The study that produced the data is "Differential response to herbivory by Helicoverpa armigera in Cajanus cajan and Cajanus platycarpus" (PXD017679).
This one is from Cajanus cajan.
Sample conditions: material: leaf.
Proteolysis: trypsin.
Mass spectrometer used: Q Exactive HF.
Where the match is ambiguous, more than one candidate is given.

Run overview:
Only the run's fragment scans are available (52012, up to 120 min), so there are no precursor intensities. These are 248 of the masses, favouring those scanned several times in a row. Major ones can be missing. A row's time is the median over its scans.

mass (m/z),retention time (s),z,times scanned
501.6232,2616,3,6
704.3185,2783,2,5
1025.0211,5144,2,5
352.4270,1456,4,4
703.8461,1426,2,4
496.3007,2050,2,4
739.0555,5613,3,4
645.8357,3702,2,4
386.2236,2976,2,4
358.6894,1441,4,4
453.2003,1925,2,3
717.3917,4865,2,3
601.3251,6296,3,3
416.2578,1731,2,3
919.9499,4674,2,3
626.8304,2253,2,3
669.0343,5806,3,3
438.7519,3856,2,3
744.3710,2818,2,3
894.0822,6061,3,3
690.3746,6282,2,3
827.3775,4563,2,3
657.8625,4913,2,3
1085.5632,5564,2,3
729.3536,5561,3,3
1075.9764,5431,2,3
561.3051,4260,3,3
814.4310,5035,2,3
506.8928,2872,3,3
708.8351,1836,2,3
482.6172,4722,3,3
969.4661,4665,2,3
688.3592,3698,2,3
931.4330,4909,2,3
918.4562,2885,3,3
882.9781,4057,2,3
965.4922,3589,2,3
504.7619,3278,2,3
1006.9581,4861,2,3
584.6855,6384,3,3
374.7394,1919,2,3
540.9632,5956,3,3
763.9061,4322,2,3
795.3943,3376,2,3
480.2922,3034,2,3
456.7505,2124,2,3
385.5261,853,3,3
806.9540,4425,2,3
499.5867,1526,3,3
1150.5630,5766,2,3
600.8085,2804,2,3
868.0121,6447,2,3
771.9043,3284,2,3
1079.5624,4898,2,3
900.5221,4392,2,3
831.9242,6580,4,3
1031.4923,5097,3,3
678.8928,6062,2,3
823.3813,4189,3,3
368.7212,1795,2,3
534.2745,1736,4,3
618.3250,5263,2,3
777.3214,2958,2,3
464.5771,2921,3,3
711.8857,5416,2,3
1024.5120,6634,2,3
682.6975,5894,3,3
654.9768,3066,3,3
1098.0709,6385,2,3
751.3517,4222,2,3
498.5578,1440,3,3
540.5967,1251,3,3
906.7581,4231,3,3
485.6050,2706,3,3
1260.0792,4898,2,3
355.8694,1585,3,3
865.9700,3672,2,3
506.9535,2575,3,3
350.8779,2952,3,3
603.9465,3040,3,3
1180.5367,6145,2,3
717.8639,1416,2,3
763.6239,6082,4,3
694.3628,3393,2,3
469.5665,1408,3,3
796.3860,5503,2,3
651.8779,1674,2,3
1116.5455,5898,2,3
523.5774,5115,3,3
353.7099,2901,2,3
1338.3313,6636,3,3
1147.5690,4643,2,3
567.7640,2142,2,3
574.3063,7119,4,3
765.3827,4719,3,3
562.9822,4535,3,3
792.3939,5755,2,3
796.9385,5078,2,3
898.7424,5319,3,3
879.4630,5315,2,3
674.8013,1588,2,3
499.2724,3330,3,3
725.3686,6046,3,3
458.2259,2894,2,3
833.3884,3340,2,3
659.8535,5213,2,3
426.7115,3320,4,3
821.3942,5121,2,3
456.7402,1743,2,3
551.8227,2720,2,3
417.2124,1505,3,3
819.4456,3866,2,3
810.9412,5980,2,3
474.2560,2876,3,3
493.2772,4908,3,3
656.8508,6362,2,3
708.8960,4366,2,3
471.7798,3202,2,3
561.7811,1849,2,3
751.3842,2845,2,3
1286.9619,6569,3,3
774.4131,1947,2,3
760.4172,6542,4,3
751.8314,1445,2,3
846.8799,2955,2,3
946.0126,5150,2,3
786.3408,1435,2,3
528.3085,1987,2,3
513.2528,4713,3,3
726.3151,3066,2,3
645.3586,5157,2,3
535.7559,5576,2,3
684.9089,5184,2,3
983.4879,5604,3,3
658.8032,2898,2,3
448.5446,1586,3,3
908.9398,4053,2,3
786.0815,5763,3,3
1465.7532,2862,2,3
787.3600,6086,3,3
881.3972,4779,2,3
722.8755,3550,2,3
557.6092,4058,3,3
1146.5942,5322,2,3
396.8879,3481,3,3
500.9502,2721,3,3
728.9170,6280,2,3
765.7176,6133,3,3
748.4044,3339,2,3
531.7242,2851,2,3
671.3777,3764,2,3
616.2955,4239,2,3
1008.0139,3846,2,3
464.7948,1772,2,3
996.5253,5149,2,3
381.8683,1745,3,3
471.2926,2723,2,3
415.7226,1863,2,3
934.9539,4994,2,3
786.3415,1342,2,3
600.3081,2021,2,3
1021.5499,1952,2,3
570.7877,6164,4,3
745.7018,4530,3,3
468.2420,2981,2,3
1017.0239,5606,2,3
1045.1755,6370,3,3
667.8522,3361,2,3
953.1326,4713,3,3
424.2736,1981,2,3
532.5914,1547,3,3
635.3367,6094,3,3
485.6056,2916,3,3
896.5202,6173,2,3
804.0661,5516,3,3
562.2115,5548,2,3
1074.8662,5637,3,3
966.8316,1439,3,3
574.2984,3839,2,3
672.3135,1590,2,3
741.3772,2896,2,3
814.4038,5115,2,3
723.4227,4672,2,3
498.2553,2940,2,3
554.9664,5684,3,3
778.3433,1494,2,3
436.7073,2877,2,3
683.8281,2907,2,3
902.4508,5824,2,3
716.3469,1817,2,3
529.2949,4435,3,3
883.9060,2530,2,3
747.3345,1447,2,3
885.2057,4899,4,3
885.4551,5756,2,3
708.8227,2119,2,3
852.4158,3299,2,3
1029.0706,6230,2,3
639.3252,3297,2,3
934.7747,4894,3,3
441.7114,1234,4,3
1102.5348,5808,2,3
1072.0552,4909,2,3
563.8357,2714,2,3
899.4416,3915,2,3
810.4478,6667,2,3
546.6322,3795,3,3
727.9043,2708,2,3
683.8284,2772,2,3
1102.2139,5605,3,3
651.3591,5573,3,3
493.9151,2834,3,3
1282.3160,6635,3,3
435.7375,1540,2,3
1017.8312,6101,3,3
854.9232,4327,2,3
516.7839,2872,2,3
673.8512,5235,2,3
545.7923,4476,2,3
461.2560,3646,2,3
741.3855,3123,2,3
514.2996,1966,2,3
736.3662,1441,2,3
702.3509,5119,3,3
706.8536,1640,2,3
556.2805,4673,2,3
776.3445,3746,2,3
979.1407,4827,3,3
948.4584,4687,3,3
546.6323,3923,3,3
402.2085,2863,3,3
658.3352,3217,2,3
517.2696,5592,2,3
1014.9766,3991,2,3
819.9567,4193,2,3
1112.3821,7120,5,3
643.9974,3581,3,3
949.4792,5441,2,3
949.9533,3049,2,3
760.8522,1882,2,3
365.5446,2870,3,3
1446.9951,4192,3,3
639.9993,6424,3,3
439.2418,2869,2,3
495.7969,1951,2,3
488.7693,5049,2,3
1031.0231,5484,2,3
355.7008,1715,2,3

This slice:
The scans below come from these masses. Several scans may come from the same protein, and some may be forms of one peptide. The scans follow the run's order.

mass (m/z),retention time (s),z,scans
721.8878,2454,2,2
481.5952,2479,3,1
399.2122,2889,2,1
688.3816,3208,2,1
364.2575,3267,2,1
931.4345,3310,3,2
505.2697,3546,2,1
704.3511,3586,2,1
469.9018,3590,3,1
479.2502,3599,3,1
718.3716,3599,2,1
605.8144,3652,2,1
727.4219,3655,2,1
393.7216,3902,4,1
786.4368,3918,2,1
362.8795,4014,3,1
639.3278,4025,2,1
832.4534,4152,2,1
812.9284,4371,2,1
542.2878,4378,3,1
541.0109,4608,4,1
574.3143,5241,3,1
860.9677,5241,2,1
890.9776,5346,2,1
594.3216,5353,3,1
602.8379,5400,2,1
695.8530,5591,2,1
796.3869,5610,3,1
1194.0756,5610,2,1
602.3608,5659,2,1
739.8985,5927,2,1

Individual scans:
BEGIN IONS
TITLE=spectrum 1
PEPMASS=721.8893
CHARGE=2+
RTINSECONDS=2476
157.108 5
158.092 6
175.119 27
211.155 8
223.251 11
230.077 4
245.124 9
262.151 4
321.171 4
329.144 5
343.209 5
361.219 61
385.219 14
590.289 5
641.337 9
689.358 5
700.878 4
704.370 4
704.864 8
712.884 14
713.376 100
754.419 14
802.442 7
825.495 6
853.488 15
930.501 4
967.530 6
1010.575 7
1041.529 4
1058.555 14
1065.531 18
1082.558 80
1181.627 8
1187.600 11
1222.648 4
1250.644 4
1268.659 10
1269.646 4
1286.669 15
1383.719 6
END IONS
Peak annotations: 157.108 [y1-H2O], 158.092 [y1-NH3], 175.119 [y1], 230.077 [int. ND], 245.124 [y2-NH3], 262.151 [y2], 329.144 [int. VND], 343.209 [y3-H2O], 361.219 [y3], 385.219 [b3], 590.289 [y5], 641.337 [b5], 689.358 [y6], 712.884 [precursor-H2O++], 713.376 [precursor-NH3++], 754.419 [b6], 802.442 [y7], 825.495 [a7], 853.488 [b7], 930.501 [y8], 967.530 [b8], 1041.529 [y9-NH3], 1058.555 [y9], 1065.531 [b9-NH3], 1082.558 [b9], 1181.627 [b10], 1187.600 [y10], 1250.644 [b11-H2O], 1268.659 [b11], 1269.646 [y11-NH3], 1286.669 [y11]
Assignment: RVEQQLVNDVSR (high, 99%)
Protein: Aspartate aminotransferase (KK1_011411, A0A151TDQ6)

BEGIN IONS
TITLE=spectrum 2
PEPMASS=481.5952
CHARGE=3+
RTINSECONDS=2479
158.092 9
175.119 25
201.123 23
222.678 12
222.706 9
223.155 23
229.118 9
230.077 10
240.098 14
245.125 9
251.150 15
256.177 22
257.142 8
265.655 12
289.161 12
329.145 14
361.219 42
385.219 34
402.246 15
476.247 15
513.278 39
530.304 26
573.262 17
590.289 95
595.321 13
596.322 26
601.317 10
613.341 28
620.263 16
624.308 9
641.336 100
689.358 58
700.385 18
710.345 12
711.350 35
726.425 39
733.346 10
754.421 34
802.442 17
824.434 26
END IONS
Same neutral mass as scan 1, at another charge and at about the same time. The peaks in common include that scan's b3, b5, b6, y1, y3, y5, y6 and y7.
Peak annotations: 158.092 [y1-NH3], 175.119 [y1], 201.123 [int. VE-CO], 229.118 [int. VE], 230.077 [int. ND], 245.125 [y2-NH3], 256.177 [b2], 257.142 [b4++], 329.145 [int. VND], 361.219 [y3], 385.219 [b3], 476.247 [y4], 513.278 [b4], 573.262 [y5-NH3], 590.289 [y5], 613.341 [a5], 624.308 [b5-NH3], 641.336 [b5], 689.358 [y6], 726.425 [a6], 754.421 [b6], 802.442 [y7]
Assignment: RVEQQLVNDVSR (high, 99%)
Protein: Aspartate aminotransferase (KK1_011411, A0A151TDQ6)

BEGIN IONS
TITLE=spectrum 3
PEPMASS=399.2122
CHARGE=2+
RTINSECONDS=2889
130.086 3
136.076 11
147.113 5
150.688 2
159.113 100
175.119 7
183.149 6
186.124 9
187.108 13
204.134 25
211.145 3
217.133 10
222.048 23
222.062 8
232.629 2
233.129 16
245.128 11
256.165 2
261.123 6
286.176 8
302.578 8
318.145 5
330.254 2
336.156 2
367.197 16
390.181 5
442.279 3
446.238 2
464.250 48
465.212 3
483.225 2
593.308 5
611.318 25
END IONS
Peak annotations: 130.086 [y1-NH3], 136.076 [imm Y], 147.113 [y1], 159.113 [a2], 186.124 [y2-H2O], 187.108 [b2], 204.134 [y2], 217.133 [int. FP-CO], 232.629 [y4++], 233.129 [int. PY-CO], 245.128 [int. FP], 261.123 [int. PY], 318.145 [int. PYG], 367.197 [y3], 446.238 [y4-H2O], 464.250 [y4], 465.212 [int. FPYG], 611.318 [y5]
Assignment: SVFPYGK (high, 99%)
Protein: 50S ribosomal protein L34 (KK1_036420, A0A151RI12)

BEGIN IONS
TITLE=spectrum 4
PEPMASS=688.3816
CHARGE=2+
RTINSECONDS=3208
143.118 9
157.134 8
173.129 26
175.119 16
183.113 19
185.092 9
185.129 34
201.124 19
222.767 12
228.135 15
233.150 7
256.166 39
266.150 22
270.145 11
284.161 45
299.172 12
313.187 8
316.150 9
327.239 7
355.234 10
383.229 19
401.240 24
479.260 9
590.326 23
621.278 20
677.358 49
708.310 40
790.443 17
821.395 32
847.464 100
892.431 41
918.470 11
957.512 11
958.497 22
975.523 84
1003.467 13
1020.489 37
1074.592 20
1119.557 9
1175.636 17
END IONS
Peak annotations: 173.129 [a2], 175.119 [y1], 183.113 [b2-H2O], 201.124 [b2], 228.135 [int. VQ], 284.161 [b3-H2O], 299.172 [int. QGL], 383.229 [b4-H2O], 401.240 [b4], 479.260 [y10-H2O++], 590.326 [y6], 677.358 [y7], 790.443 [y8], 847.464 [y9], 957.512 [y10-H2O], 958.497 [y10-NH3], 975.523 [y10], 1074.592 [y11], 1175.636 [y12]
Assignment: VTTVQGLSGTGSLR (high, 99%)
Protein: Aspartate aminotransferase (KK1_011411, A0A151TDQ6)

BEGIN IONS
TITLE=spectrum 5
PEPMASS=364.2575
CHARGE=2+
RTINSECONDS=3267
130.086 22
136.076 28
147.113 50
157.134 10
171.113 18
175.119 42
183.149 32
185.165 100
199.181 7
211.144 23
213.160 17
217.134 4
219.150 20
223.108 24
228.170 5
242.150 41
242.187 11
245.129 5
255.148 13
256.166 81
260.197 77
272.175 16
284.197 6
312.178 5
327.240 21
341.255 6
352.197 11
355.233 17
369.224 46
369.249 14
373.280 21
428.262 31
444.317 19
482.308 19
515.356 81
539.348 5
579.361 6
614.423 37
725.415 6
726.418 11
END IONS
Peak annotations: 130.086 [y1-NH3], 147.113 [y1], 171.113 [int. VA], 185.165 [a2], 213.160 [b2], 242.150 [int. VAA], 242.187 [y2-H2O], 256.166 [int. AAI], 260.197 [y2], 284.197 [b3], 327.240 [a4], 355.233 [b4], 369.249 [int. AAIL], 373.280 [y3], 444.317 [y4], 515.356 [y5], 614.423 [y6]
Assignment: IVAAILK (high, 99%)
Protein: Aspartate aminotransferase (KK1_011411, A0A151TDQ6)

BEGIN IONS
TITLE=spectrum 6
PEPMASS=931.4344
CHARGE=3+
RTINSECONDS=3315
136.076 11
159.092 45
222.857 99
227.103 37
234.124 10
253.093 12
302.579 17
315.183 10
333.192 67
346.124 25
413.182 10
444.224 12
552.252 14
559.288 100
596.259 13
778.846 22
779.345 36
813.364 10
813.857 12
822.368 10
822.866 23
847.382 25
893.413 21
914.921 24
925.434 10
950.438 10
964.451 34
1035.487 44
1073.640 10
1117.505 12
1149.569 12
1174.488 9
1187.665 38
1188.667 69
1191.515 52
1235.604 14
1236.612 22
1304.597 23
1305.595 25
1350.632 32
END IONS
Peak annotations: nothing assigned
Assignment: not identified

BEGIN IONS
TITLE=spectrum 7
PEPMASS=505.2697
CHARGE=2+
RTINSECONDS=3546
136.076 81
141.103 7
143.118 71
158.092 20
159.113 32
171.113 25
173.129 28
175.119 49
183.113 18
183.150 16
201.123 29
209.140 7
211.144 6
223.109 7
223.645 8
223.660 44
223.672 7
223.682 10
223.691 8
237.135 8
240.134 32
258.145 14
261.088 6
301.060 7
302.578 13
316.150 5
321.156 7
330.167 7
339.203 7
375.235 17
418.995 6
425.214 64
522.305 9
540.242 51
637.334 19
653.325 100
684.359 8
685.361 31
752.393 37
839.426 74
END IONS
Peak annotations: 136.076 [imm Y], 143.118 [a2], 158.092 [y1-NH3], 171.113 [b2], 173.129 [int. LS-CO], 175.119 [y1], 183.113 [int. LS-H2O], 201.123 [int. LS], 240.134 [b3-H2O], 258.145 [b3], 316.150 [int. IDS], 321.156 [y2-NH3], 339.203 [b4-H2O], 425.214 [y3], 540.242 [y4], 653.325 [y5], 752.393 [y6], 839.426 [y7]
Assignment: GLSVIDSYR (high, 99%)
Protein: Farnesyl pyrophosphate synthetase 1 (KK1_017370, A0A151T6Z6)

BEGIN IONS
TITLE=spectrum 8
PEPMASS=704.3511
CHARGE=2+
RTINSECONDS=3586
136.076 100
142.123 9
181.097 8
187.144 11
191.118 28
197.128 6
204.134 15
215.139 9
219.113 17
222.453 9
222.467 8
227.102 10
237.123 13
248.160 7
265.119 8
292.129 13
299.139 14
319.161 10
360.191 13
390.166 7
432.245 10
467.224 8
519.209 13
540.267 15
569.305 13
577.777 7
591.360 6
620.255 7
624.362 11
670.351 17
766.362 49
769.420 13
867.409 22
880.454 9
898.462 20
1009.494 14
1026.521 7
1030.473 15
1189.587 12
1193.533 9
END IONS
Peak annotations: 136.076 [imm Y], 191.118 [a2], 204.134 [y2], 219.113 [b2], 292.129 [int. YQ], 319.161 [y3], 432.245 [y4], 467.224 [int. EVTH], 569.305 [y5], 670.351 [y6], 769.420 [y7], 880.454 [y8-H2O], 898.462 [y8], 1009.494 [y9-NH3], 1026.521 [y9], 1189.587 [y10]
Assignment: AFYQEVTHLDGK (high, 99%)
Protein: Aspartyl aminopeptidase (KK1_049979, A0A151UFB9)

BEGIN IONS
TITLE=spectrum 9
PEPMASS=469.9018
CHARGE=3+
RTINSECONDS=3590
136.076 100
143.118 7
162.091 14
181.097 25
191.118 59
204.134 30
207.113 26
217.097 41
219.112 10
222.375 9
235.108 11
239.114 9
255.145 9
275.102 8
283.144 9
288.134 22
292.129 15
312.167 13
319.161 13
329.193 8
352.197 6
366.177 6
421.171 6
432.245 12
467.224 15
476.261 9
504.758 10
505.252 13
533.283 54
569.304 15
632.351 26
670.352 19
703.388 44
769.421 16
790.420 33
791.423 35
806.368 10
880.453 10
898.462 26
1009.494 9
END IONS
Same neutral mass as scan 8, at another charge and at about the same time. Recurring here: that scan's b2, y2, y3, y4, y5, y6, y7 and y8.
Peak annotations: 136.076 [imm Y], 191.118 [a2], 204.134 [y2], 219.112 [b2], 239.114 [int. TH], 292.129 [int. YQ], 319.161 [y3], 352.197 [int. THL], 366.177 [int. HLD], 421.171 [int. YQE], 432.245 [y4], 467.224 [int. EVTH], 504.758 [y9-H2O++], 505.252 [y9-NH3++], 569.304 [y5], 670.352 [y6], 769.421 [y7], 880.453 [y8-H2O], 898.462 [y8], 1009.494 [y9-NH3]
Assignment: AFYQEVTHLDGK (high, 99%)
Protein: Aspartyl aminopeptidase (KK1_049979, A0A151UFB9)
Likely co-fragmented peptide: FSAVGFGPR [z=2] - 235.108 [b2], 329.193 [y3], 476.261 [y4], 533.283 [y5], 632.351 [y6], 703.388 [y7], 790.420 [y8]

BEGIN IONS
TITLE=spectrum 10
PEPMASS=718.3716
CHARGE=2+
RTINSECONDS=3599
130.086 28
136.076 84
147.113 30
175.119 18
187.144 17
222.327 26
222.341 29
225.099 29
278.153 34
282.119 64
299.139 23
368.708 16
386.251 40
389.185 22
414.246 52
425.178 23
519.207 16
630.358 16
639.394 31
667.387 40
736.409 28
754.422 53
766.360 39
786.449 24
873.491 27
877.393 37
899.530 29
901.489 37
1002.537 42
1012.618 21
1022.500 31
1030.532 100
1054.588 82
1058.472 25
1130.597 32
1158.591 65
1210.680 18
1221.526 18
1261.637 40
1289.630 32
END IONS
Peak annotations: 130.086 [y1-NH3], 147.113 [y1], 278.153 [y2], 368.708 [b8-H2O++], 386.251 [a4], 389.185 [y3-NH3], 414.246 [b4], 639.394 [a7], 667.387 [b7], 736.409 [b8-H2O], 754.422 [b8], 873.491 [a9], 901.489 [b9], 1002.537 [a10], 1022.500 [y9], 1030.532 [b10], 1130.597 [a11], 1158.591 [b11], 1261.637 [a12], 1289.630 [b12]
Assignment: RGSIPGVSFEQMK (high, 99%)
Protein: 50S ribosomal protein L34 (KK1_036420, A0A151RI12)

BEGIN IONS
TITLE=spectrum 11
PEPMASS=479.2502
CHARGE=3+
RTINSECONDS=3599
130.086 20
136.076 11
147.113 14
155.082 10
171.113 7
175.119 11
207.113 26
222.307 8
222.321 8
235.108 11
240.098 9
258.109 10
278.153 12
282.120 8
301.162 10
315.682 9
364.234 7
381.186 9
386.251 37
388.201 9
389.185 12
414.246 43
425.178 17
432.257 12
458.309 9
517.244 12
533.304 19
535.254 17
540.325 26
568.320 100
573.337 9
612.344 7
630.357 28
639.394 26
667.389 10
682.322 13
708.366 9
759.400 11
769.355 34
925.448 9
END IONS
The same neutral mass as scan 10, at another charge and at about the same time. Recurring here: that scan's b4, b7, y1 and y2.
Peak annotations: 130.086 [y1-NH3], 147.113 [y1], 155.082 [int. PG], 207.113 [int. SF-CO], 235.108 [int. SF], 240.098 [int. EQ-H2O], 258.109 [int. EQ], 278.153 [y2], 301.162 [b3], 386.251 [a4], 388.201 [y3-H2O], 389.185 [y3-NH3], 414.246 [b4], 517.244 [y4-H2O], 535.254 [y4], 540.325 [a6], 568.320 [b6], 639.394 [a7], 667.389 [b7], 682.322 [y5], 769.355 [y6], 925.448 [y8]
Assignment: RGSIPGVSFEQMK (high, 99%)
Protein: 50S ribosomal protein L34 (KK1_036420, A0A151RI12)
Likely co-fragmented peptide: SAHEILGVPTVSAR [z=3] - 175.119 [y1], 425.178 [b4], 432.257 [y4], 533.304 [y5], 630.357 [y6], 708.366 [b7]

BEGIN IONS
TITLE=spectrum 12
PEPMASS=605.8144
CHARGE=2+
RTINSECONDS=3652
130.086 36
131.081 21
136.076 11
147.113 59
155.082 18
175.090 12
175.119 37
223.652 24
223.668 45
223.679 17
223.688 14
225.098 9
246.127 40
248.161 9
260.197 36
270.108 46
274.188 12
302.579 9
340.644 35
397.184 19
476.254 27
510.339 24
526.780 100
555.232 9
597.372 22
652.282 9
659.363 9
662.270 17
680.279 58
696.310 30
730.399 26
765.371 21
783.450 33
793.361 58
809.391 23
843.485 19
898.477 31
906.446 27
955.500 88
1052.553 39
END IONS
Peak annotations: 130.086 [y1-NH3], 131.081 [a2], 147.113 [y1], 155.082 [int. PG], 225.098 [int. SH], 260.197 [y2], 270.108 [int. PGD], 510.339 [y4], 526.780 [y9++], 597.372 [y5], 680.279 [int. PGDWSH], 783.450 [y6], 898.477 [y7], 955.500 [y8], 1052.553 [y9]
Assignment: GTPGDWSHIIK (high, 99%)
Protein: Aspartate aminotransferase (KK1_011411, A0A151TDQ6)

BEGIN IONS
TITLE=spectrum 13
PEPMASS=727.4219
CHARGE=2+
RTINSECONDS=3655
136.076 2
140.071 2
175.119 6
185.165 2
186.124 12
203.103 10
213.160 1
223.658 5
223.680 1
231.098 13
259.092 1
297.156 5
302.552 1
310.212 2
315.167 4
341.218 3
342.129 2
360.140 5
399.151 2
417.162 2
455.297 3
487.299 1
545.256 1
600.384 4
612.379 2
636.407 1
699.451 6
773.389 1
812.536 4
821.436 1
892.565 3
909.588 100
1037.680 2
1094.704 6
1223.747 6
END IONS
Peak annotations: 175.119 [y1], 185.165 [int. LV-CO], 186.124 [int. GK], 203.103 [a2], 213.160 [int. LV], 231.098 [b2], 259.092 [int. EE], 297.156 [int. EGK-H2O], 310.212 [int. PLV], 315.167 [int. EGK], 342.129 [b3-H2O], 360.140 [b3], 399.151 [b4-H2O], 417.162 [b4], 455.297 [y8++], 487.299 [y4], 545.256 [b5], 600.384 [y5], 612.379 [y11++], 636.407 [int. PLVLNV], 699.451 [y6], 812.536 [y7], 892.565 [y8-NH3], 909.588 [y8], 1037.680 [y9], 1094.704 [y10], 1223.747 [y11]
Assignment: TEEGKPLVLNVVR (high, 99%)
Protein: Aspartate aminotransferase (KK1_011411, A0A151TDQ6)

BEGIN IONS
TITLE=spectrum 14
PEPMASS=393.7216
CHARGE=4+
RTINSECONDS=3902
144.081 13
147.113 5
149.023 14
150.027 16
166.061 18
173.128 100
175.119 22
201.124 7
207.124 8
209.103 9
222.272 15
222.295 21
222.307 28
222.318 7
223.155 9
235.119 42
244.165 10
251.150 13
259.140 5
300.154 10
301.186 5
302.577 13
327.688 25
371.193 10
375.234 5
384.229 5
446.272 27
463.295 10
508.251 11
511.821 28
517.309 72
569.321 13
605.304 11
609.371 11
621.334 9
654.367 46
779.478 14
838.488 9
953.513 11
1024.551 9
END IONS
Peak annotations: 173.128 [a2], 175.119 [y1], 201.124 [b2], 207.124 [int. PH-CO], 209.103 [int. HA], 223.155 [int. HL-CO], 235.119 [int. PH], 251.150 [int. HL], 259.140 [y2-NH3], 300.154 [int. LAD], 327.688 [y6++], 371.193 [int. LADA], 375.234 [y3], 384.229 [y7++], 446.272 [y4], 517.309 [y5], 569.321 [y11++], 605.304 [int. PHLADA], 654.367 [y6], 838.488 [y8], 953.513 [y9], 1024.551 [y10]
Assignment: TVPHLADAIHAAVTR (high, 99%)
Protein: Aspartate aminotransferase (KK1_011411, A0A151TDQ6)

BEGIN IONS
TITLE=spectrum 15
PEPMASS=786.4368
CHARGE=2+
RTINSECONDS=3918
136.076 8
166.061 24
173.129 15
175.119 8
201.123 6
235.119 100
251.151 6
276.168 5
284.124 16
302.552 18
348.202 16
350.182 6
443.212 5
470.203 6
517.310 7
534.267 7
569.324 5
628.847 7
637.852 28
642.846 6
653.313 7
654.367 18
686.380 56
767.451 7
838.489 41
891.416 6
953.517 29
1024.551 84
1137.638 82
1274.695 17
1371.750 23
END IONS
The same neutral mass as scan 14, in a different charge state and at about the same time. Shared peaks include that scan's b2, y1, y5, y6, y8, y9, y10 and y11++.
Peak annotations: 173.129 [a2], 175.119 [y1], 201.123 [b2], 235.119 [int. PH], 251.151 [int. HL], 276.168 [y2], 348.202 [int. PHL], 517.310 [y5], 534.267 [int. PHLAD], 569.324 [y11++], 628.847 [y12-H2O++], 637.852 [y12++], 654.367 [y6], 686.380 [y13++], 767.451 [y7], 838.489 [y8], 953.517 [y9], 1024.551 [y10], 1137.638 [y11], 1274.695 [y12], 1371.750 [y13]
Assignment: TVPHLADAIHAAVTR (high, 99%)
Protein: Aspartate aminotransferase (KK1_011411, A0A151TDQ6)

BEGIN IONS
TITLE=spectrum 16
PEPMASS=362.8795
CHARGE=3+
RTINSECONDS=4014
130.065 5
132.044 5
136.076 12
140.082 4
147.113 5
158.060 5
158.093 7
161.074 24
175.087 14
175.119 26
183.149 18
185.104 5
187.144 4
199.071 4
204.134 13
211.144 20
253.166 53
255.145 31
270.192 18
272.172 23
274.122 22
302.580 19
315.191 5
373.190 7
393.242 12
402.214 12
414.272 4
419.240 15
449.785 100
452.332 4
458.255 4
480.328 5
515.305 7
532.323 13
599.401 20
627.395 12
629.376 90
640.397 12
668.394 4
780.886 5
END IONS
Peak annotations: 158.093 [y1-NH3], 161.074 [a2], 175.119 [y1], 183.149 [int. PL-CO], 211.144 [int. PL], 255.145 [y2-NH3], 270.192 [int. LR], 272.172 [y2], 315.191 [y5++], 393.242 [y6++], 402.214 [y3-NH3], 419.240 [y3], 449.785 [y7++], 458.255 [b4], 480.328 [int. LRPL], 515.305 [y8++], 532.323 [y4], 629.376 [y5], 640.397 [a6], 668.394 [b6]
Assignment: GMLRPLFPR (high, 99%)
Protein: Enoyl reductase (ER) domain-containing protein (KK1_002625, A0A151SNI9)

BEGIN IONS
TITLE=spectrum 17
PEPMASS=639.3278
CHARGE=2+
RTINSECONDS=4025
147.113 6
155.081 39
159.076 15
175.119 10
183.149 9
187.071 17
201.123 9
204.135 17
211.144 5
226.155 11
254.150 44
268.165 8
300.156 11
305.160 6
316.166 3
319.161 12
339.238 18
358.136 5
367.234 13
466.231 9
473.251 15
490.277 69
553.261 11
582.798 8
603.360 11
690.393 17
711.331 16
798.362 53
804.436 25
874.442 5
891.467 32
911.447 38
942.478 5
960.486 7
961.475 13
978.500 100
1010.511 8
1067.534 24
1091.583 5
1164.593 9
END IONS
Peak annotations: 159.076 [a2], 175.119 [y1], 187.071 [b2], 201.123 [int. IS], 300.156 [b3], 305.160 [y2-NH3], 316.166 [int. PAF], 473.251 [y4-NH3], 490.277 [y4], 603.360 [y5], 690.393 [y6], 804.436 [y7], 874.442 [y8-NH3], 891.467 [y8], 960.486 [y9-H2O], 961.475 [y9-NH3], 978.500 [y9], 1091.583 [y10]
Assignment: DAISSNSIPAFR (high, 99%)
Protein: 50S ribosomal protein L34 (KK1_036420, A0A151RI12)
Likely co-fragmented peptide: IPGVISASSFDGK [z=2] - 147.113 [y1], 204.135 [y2], 211.144 [b2], 268.165 [b3], 319.161 [y3], 367.234 [b4], 466.231 [y4], 553.261 [y5], 711.331 [y7], 798.362 [y8], 911.447 [y9], 1010.511 [y10], 1067.534 [y11], 1164.593 [y12]

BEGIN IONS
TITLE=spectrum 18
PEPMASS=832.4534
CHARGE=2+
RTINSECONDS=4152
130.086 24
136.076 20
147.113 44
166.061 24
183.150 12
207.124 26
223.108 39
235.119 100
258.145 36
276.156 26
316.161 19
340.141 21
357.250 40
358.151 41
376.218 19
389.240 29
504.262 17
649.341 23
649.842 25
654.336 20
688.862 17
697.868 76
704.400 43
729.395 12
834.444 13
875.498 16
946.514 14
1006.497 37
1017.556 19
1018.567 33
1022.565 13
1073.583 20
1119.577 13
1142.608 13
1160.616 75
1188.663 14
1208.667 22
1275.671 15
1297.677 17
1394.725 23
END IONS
Peak annotations: 130.086 [y1-NH3], 147.113 [y1], 207.124 [int. PH-CO], 235.119 [int. PH], 258.145 [y2-H2O], 276.156 [y2], 389.240 [y3], 504.262 [y4], 649.341 [y11++], 649.842 [y11++ 13C], 688.862 [y12-H2O++], 697.868 [y12++], 946.514 [b9], 1073.583 [y9], 1142.608 [y10-H2O], 1160.616 [y10], 1275.671 [b12], 1297.677 [y11], 1394.725 [y12]
Assignment: LGVPHSLQNTLDIEK (high, 99%)
Protein: 50S ribosomal protein L34 (KK1_036420, A0A151RI12)

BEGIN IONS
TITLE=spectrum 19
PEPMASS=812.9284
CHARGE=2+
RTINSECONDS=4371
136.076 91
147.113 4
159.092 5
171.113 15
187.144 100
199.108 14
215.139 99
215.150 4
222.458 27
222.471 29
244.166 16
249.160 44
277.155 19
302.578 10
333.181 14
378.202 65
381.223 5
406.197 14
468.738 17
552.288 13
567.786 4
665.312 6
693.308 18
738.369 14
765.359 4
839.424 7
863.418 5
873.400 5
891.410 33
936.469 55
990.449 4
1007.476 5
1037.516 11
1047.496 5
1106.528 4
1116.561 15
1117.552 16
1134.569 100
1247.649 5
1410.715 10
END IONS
Peak annotations: 136.076 [imm Y], 147.113 [y1], 159.092 [imm W], 171.113 [int. PT-CO], 187.144 [a2], 199.108 [int. PT], 215.139 [b2], 244.166 [y2], 249.160 [int. IY-CO], 277.155 [int. IY], 378.202 [b3], 381.223 [y3], 468.738 [y8++], 552.288 [y5], 567.786 [y10++], 693.308 [int. PTWGNH], 738.369 [y6], 936.469 [y8], 1037.516 [y9], 1116.561 [y10-H2O], 1117.552 [y10-NH3], 1134.569 [y10], 1247.649 [y11], 1410.715 [y12]
Assignment: TIYLPTPTWGNHPK (high, 99%)
Protein: Aspartate aminotransferase (KK1_011411, A0A151TDQ6)

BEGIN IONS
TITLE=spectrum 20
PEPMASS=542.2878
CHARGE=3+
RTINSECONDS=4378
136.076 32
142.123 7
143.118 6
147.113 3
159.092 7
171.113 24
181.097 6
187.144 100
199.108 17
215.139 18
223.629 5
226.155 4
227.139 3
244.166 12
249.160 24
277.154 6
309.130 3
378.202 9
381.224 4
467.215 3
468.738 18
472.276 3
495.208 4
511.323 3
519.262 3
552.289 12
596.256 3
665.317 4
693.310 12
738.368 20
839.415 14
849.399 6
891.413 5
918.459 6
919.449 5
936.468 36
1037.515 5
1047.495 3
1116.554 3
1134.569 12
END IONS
The same neutral mass as scan 19, at another charge and at about the same time. Recurring here: that scan's y2, y3, y5, y6, y8, y8++, y9 and y10.
Peak annotations: 136.076 [imm Y], 147.113 [y1], 159.092 [imm W], 171.113 [int. PT-CO], 181.097 [int. PT-H2O], 187.144 [a2], 199.108 [int. PT], 215.139 [b2], 226.155 [y2-H2O], 227.139 [y2-NH3], 244.166 [y2], 249.160 [int. IY-CO], 277.154 [int. IY], 309.130 [int. GNH], 378.202 [b3], 381.224 [y3], 468.738 [y8++], 495.208 [int. WGNH], 519.262 [y9++], 552.289 [y5], 693.310 [int. PTWGNH], 738.368 [y6], 839.415 [y7], 918.459 [y8-H2O], 919.449 [y8-NH3], 936.468 [y8], 1037.515 [y9], 1116.554 [y10-H2O], 1134.569 [y10]
Assignment: TIYLPTPTWGNHPK (high, 99%)
Protein: Aspartate aminotransferase (KK1_011411, A0A151TDQ6)

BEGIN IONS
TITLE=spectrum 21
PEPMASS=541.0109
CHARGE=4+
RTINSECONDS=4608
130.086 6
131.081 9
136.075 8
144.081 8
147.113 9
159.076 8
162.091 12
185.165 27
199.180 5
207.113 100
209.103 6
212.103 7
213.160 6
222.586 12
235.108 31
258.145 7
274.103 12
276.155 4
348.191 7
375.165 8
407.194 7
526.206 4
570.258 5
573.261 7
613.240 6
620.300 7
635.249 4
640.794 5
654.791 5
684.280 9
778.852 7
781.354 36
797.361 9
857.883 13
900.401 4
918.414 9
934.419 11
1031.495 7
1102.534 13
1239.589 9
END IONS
Peak annotations: 130.086 [y1-NH3], 131.081 [int. SA-CO], 136.075 [imm Y], 147.113 [y1], 159.076 [int. SA], 185.165 [int. LV-CO], 207.113 [a2], 209.103 [int. AH], 212.103 [int. PN], 213.160 [int. LV], 235.108 [b2], 258.145 [y2-H2O], 274.103 [int. SAD], 276.155 [y2], 348.191 [b3], 375.165 [int. PNY], 407.194 [y3], 570.258 [y4], 620.300 [y10++], 635.249 [int. PNYME], 778.852 [y13++], 781.354 [y6], 857.883 [y15++], 900.401 [y7-H2O], 918.414 [y7], 1031.495 [y8], 1102.534 [y9], 1239.589 [y10]
Assignment: SFLVSADMAHALHPNYMEK (high, 99%)
Protein: Aspartyl aminopeptidase (KK1_049979, A0A151UFB9)

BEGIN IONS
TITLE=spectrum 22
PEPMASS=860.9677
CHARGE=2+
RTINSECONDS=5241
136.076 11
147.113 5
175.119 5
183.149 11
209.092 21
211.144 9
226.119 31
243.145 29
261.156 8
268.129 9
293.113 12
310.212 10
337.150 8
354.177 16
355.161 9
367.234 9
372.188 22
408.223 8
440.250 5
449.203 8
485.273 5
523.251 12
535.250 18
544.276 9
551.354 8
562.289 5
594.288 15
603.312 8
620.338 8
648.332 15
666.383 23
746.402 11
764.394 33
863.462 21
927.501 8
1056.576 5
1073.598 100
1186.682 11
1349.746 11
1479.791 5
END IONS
Peak annotations: 136.076 [imm Y], 147.113 [y1], 183.149 [int. IP-CO], 211.144 [int. IP], 226.119 [b2-NH3], 243.145 [b2], 261.156 [y2], 293.113 [int. EY], 310.212 [int. PIV], 354.177 [b3-H2O], 355.161 [b3-NH3], 367.234 [int. PIVG], 372.188 [b3], 408.223 [y3], 523.251 [y4], 535.250 [b4], 551.354 [int. PIVGLA], 594.288 [y5], 620.338 [a5], 648.332 [b5], 764.394 [y7], 863.462 [y8], 1056.576 [y10-NH3], 1073.598 [y10], 1186.682 [y11], 1349.746 [y12]
Assignment: NKEYIPIVGLADFNK (high, 99%)
Protein: Aspartate aminotransferase (KK1_011411, A0A151TDQ6)

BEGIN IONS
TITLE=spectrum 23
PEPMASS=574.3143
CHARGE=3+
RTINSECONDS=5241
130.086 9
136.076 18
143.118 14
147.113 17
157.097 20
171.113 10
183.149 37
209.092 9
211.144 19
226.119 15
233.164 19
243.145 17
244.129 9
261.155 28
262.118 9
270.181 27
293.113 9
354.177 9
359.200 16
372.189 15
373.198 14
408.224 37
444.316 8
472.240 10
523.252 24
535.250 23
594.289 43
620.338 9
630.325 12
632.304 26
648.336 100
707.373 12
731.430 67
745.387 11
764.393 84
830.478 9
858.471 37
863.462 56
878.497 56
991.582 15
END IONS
The same neutral mass as scan 22, in a different charge state and at about the same time. The peaks in common include scan 22's b5, y1, y2, y3, y4, y5, y7 and y8.
Peak annotations: 130.086 [y1-NH3], 136.076 [imm Y], 143.118 [int. GL-CO], 147.113 [y1], 171.113 [int. GL], 183.149 [int. IP-CO], 211.144 [int. IP], 226.119 [b2-NH3], 243.145 [b2], 244.129 [y2-NH3], 261.155 [y2], 262.118 [int. FN], 293.113 [int. EY], 354.177 [b3-H2O], 372.189 [b3], 373.198 [b6++], 408.224 [y3], 523.252 [y4], 535.250 [b4], 594.289 [y5], 620.338 [a5], 630.325 [b5-H2O], 648.336 [b5], 707.373 [y6], 745.387 [b6], 764.393 [y7], 830.478 [a7], 858.471 [b7], 863.462 [y8]
Assignment: NKEYIPIVGLADFNK (high, 99%)
Protein: Aspartate aminotransferase (KK1_011411, A0A151TDQ6)
Likely co-fragmented peptide: GVLFGTEALLK [z=2] - 157.097 [b2], 270.181 [b3], 444.316 [y4], 731.430 [y7], 878.497 [y8], 991.582 [y9]

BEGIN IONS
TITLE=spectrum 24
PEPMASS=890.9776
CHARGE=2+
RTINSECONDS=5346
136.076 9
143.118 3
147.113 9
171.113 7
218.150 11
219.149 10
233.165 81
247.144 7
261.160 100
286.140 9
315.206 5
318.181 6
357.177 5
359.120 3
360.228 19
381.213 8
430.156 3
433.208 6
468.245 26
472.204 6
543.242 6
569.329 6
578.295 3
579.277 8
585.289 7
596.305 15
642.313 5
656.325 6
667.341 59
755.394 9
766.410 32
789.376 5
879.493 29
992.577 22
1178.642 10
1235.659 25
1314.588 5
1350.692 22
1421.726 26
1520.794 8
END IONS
Peak annotations: 136.076 [imm Y], 143.118 [int. VA-CO], 147.113 [y1], 171.113 [int. VA], 218.150 [y2], 219.149 [int. FV-CO], 233.165 [a2], 247.144 [int. FV], 261.160 [b2], 286.140 [int. VAD], 318.181 [int. FVA], 357.177 [int. GGEL], 359.120 [int. DGGE], 360.228 [b3], 381.213 [y3], 433.208 [int. FVAD], 468.245 [y4], 578.295 [y5-H2O], 579.277 [y5-NH3], 596.305 [y5], 667.341 [y6], 766.410 [y7], 789.376 [b8], 879.493 [y8], 992.577 [y9], 1178.642 [y11], 1235.659 [y12], 1350.692 [y13], 1421.726 [y14], 1520.794 [y15]
Assignment: LFVADGGELLVAQSYAK (high, 99%)
Protein: Aspartate aminotransferase (KK1_011411, A0A151TDQ6)

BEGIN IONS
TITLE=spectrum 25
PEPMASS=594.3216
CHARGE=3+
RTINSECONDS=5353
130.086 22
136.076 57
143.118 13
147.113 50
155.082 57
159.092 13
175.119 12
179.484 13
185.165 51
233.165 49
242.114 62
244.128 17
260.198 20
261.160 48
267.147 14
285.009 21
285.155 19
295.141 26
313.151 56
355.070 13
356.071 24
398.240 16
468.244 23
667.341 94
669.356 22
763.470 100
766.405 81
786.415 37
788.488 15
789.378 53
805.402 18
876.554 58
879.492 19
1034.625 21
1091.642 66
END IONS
The same neutral mass as scan 24, at another charge and at about the same time. Shared peaks include that scan's b2, b8, y1, y4, y6, y7 and y8.
Peak annotations: 130.086 [y1-NH3], 136.076 [imm Y], 147.113 [y1], 233.165 [a2], 261.160 [b2], 468.244 [y4], 667.341 [y6], 766.405 [y7], 789.378 [b8], 879.492 [y8]
Assignment: LFVADGGELLVAQSYAK (fairly high, 90%)
Protein: Aspartate aminotransferase (KK1_011411, A0A151TDQ6)

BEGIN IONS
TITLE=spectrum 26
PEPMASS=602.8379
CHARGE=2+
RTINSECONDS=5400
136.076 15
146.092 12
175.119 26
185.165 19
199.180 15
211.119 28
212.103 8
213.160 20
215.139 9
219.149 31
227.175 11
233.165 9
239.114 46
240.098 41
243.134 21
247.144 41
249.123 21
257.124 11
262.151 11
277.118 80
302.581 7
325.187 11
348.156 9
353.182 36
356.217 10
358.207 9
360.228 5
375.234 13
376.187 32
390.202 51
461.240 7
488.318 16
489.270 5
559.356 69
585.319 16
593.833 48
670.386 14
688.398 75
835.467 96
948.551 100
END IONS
Peak annotations: 175.119 [y1], 199.180 [int. LL-CO], 227.175 [int. LL], 239.114 [b2-H2O], 240.098 [b2-NH3], 249.123 [int. FE-CO], 257.124 [b2], 262.151 [y2], 277.118 [int. FE], 348.156 [int. FEA], 353.182 [b3-NH3], 358.207 [y3-NH3], 375.234 [y3], 390.202 [int. LFE], 461.240 [int. LFEA], 488.318 [y4], 559.356 [y5], 593.833 [precursor-H2O++], 670.386 [y6-H2O], 688.398 [y6], 835.467 [y7], 948.551 [y8]
Assignment: QQLFEALLSR (high, 99%)
Protein: Aspartate aminotransferase (KK1_011411, A0A151TDQ6)

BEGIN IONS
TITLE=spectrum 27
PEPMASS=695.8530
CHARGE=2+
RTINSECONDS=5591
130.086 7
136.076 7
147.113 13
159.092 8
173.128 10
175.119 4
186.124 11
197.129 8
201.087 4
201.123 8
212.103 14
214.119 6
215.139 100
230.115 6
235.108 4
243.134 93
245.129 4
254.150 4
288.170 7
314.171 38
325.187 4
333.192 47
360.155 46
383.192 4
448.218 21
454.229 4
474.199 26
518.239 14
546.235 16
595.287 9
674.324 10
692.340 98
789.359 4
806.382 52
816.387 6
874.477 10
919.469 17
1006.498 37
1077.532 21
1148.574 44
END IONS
Peak annotations: 130.086 [y1-NH3], 147.113 [y1], 159.092 [imm W], 173.128 [int. SI-CO], 201.087 [int. EA], 201.123 [int. SI], 212.103 [int. NP], 215.139 [a2], 230.115 [int. AAS], 243.134 [b2], 245.129 [int. PF], 314.171 [b3], 325.187 [int. INP], 333.192 [y2], 360.155 [int. PFD], 448.218 [y3], 454.229 [b5-H2O], 474.199 [int. NPFD], 546.235 [int. PFDW], 595.287 [y4], 674.324 [y5-H2O], 692.340 [y5], 789.359 [y6-NH3], 806.382 [y6], 919.469 [y7], 1006.498 [y8], 1077.532 [y9], 1148.574 [y10]
Assignment: LEAASINPFDWK (high, 99%)
Protein: Enoyl reductase (ER) domain-containing protein (KK1_002625, A0A151SNI9)

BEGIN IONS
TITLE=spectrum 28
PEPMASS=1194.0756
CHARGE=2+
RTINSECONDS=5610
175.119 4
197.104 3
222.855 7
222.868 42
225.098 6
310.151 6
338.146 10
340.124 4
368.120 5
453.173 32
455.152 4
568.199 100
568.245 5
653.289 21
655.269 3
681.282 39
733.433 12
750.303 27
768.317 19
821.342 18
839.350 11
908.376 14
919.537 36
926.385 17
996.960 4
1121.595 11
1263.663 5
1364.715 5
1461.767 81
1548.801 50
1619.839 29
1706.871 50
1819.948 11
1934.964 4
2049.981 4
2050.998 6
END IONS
Peak annotations: 175.119 [y1], 197.104 [int. SH-CO], 225.098 [int. SH], 310.151 [a3], 338.146 [b3], 340.124 [int. SHD], 368.120 [int. HDD], 453.173 [b4], 455.152 [int. SHDD], 568.199 [b5], 653.289 [a6], 681.282 [b6], 733.433 [y6], 750.303 [b7-H2O], 768.317 [b7], 821.342 [b8-H2O], 839.350 [b8], 908.376 [b9-H2O], 919.537 [y8], 926.385 [b9], 1121.595 [y10], 1263.663 [y12], 1364.715 [y13], 1461.767 [y14], 1548.801 [y15], 1619.839 [y16], 1706.871 [y17], 1819.948 [y18], 1934.964 [y19]
Assignment: [Acetyl]-ASHDDISASPTAASDSVFAQLVR (high, 99%)
Protein: Aspartate aminotransferase (KK1_011411, A0A151TDQ6)

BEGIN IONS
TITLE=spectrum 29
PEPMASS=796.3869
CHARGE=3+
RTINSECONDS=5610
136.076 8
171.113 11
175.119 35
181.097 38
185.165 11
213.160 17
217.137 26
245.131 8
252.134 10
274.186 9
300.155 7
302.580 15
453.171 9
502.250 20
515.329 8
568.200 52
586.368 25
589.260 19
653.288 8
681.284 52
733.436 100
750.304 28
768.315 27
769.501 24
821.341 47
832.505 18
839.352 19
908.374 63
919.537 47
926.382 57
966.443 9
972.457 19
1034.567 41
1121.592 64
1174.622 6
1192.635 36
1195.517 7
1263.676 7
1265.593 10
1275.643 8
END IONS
Same neutral mass as scan 28, in a different charge state and at about the same time. The peaks in common include scan 28's b7, b8, b9, y1, y6, y8, y10 and y12.
Peak annotations: 175.119 [y1], 185.165 [int. LV-CO], 213.160 [int. LV], 274.186 [y2], 453.171 [b4], 515.329 [y4], 568.200 [b5], 586.368 [y5], 589.260 [b12-H2O++], 653.288 [a6], 681.284 [b6], 733.436 [y6], 750.304 [b7-H2O], 768.315 [b7], 821.341 [b8-H2O], 832.505 [y7], 839.352 [b8], 908.374 [b9-H2O], 919.537 [y8], 926.382 [b9], 1034.567 [y9], 1121.592 [y10], 1174.622 [y11-H2O], 1192.635 [y11], 1195.517 [b12], 1263.676 [y12]
Assignment: [Acetyl]-ASHDDISASPTAASDSVFAQLVR (high, 99%)
Protein: Aspartate aminotransferase (KK1_011411, A0A151TDQ6)

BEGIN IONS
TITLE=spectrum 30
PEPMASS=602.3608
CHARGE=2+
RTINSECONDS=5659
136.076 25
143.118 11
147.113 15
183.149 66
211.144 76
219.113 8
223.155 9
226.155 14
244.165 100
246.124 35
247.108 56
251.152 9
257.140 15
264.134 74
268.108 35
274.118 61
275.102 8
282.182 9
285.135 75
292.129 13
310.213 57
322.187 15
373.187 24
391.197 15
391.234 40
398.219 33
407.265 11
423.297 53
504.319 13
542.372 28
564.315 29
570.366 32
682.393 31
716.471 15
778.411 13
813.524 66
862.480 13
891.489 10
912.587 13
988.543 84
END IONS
Peak annotations: 136.076 [imm Y], 147.113 [y1], 183.149 [int. PL-CO], 211.144 [int. PL], 226.155 [y2-H2O], 244.165 [y2], 264.134 [a2], 274.118 [b2-H2O], 275.102 [b2-NH3], 292.129 [b2], 310.213 [int. VPL], 373.187 [b3-H2O], 391.197 [b3], 391.234 [y3], 407.265 [y7++], 423.297 [int. PLVL], 504.319 [y4], 570.366 [int. PLVLF], 682.393 [b6-H2O], 716.471 [y6], 813.524 [y7], 912.587 [y8]
Assignment: QYVPLVLFPK (high, 99%)
Protein: Enoyl reductase (ER) domain-containing protein (KK1_002625, A0A151SNI9)
Likely co-fragmented peptide: FHIPLAHPLVDLEFR [z=3] - 285.135 [b2], 322.187 [y2], 398.219 [b3], 564.315 [y4], 778.411 [y6], 891.489 [y7], 988.543 [y8]

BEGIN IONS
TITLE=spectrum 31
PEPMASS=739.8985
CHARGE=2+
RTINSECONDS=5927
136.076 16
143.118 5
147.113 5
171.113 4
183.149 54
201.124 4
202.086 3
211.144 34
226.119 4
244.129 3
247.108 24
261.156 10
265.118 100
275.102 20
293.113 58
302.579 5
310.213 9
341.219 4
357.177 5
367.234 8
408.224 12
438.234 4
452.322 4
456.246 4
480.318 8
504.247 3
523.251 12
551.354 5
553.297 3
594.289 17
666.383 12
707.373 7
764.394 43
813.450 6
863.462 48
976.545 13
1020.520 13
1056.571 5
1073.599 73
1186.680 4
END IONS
Compared with scan 22, the neutral mass is about 242.14 Da lighter. The peaks in common include that scan's y2, y3, y4, y5, y7, y8, y10 and y11. Moved by the same mass: scan 22's b4 to 293.113 (b2 here).
Peak annotations: 136.076 [imm Y], 143.118 [int. GL-CO], 147.113 [y1], 171.113 [int. GL], 183.149 [int. IP-CO], 211.144 [int. IP], 244.129 [y2-NH3], 261.156 [y2], 265.118 [a2], 275.102 [b2-H2O], 293.113 [b2], 310.213 [int. PIV], 341.219 [int. VGLA], 357.177 [int. GLAD], 367.234 [int. PIVG], 408.224 [y3], 480.318 [int. PIVGL], 523.251 [y4], 551.354 [int. PIVGLA], 594.289 [y5], 707.373 [y6], 764.394 [y7], 863.462 [y8], 976.545 [y9], 1056.571 [y10-NH3], 1073.599 [y10], 1186.680 [y11]
Assignment: EYIPIVGLADFNK (high, 99%)
Protein: Aspartate aminotransferase (KK1_011411, A0A151TDQ6)

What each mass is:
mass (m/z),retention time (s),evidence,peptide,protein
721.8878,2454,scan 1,RVEQQLVNDVSR,Aspartate aminotransferase (A0A151TDQ6)
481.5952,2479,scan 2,RVEQQLVNDVSR,Aspartate aminotransferase (A0A151TDQ6)
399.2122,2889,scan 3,SVFPYGK,50S ribosomal protein L34 (A0A151RI12)
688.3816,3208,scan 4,VTTVQGLSGTGSLR,Aspartate aminotransferase (A0A151TDQ6)
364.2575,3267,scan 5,IVAAILK,Aspartate aminotransferase (A0A151TDQ6)
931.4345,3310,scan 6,no label,-
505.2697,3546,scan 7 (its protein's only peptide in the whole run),GLSVIDSYR,Farnesyl pyrophosphate synthetase 1 (A0A151T6Z6) (rests on one peptide)
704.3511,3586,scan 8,AFYQEVTHLDGK,Aspartyl aminopeptidase (A0A151UFB9)
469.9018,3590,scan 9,AFYQEVTHLDGK,Aspartyl aminopeptidase (A0A151UFB9)
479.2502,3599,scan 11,RGSIPGVSFEQMK,50S ribosomal protein L34 (A0A151RI12)
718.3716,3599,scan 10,RGSIPGVSFEQMK,50S ribosomal protein L34 (A0A151RI12)
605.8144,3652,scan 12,GTPGDWSHIIK,Aspartate aminotransferase (A0A151TDQ6)
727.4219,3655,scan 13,TEEGKPLVLNVVR,Aspartate aminotransferase (A0A151TDQ6)
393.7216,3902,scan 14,TVPHLADAIHAAVTR,Aspartate aminotransferase (A0A151TDQ6)
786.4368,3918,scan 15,TVPHLADAIHAAVTR,Aspartate aminotransferase (A0A151TDQ6)
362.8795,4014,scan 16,GMLRPLFPR,Enoyl reductase (ER) domain-containing protein (A0A151SNI9)
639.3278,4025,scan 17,DAISSNSIPAFR,50S ribosomal protein L34 (A0A151RI12)
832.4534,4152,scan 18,LGVPHSLQNTLDIEK,50S ribosomal protein L34 (A0A151RI12)
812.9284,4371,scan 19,TIYLPTPTWGNHPK,Aspartate aminotransferase (A0A151TDQ6)
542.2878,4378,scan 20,TIYLPTPTWGNHPK,Aspartate aminotransferase (A0A151TDQ6)
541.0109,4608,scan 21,SFLVSADMAHALHPNYMEK,Aspartyl aminopeptidase (A0A151UFB9)
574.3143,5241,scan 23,NKEYIPIVGLADFNK,Aspartate aminotransferase (A0A151TDQ6)
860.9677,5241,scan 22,NKEYIPIVGLADFNK,Aspartate aminotransferase (A0A151TDQ6)
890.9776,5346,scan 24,LFVADGGELLVAQSYAK,Aspartate aminotransferase (A0A151TDQ6)
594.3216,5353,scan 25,LFVADGGELLVAQSYAK,Aspartate aminotransferase (A0A151TDQ6)
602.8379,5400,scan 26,QQLFEALLSR,Aspartate aminotransferase (A0A151TDQ6)
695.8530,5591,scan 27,LEAASINPFDWK,Enoyl reductase (ER) domain-containing protein (A0A151SNI9)
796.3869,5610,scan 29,[Acetyl]-ASHDDISASPTAASDSVFAQLVR,Aspartate aminotransferase (A0A151TDQ6)
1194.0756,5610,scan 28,[Acetyl]-ASHDDISASPTAASDSVFAQLVR,Aspartate aminotransferase (A0A151TDQ6)
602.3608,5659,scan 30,QYVPLVLFPK,Enoyl reductase (ER) domain-containing protein (A0A151SNI9)
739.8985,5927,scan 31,EYIPIVGLADFNK,Aspartate aminotransferase (A0A151TDQ6)

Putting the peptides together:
- Scans 1, 2, 4, 5, 12, 13, 14, 15, 19, 20, 22, 23, 24, 25, 26, 28, 29 and 31: 12 peptides of Aspartate aminotransferase (KK1_011411, A0A151TDQ6). These scans cover residues 2-24, 55-94, 113-126, 140-153, 250-266, 313-319, 343-363 and 404-418 of its 420 residues.
- Scans 3, 10, 11, 17 and 18: 4 peptides of 50S ribosomal protein L34 (KK1_036420, A0A151RI12). These scans cover residues 45-69, 74-88 and 91-97 of its 137 residues.
- Scans 8, 9 and 21: 2 peptides of Aspartyl aminopeptidase (KK1_049979, A0A151UFB9). These scans cover residues 48-66 and 168-179 of its 184 residues.
- Scans 16, 27 and 30: 3 peptides of Enoyl reductase (ER) domain-containing protein (KK1_002625, A0A151SNI9). These scans cover residues 35-46, 50-58 and 266-275 of its 324 residues.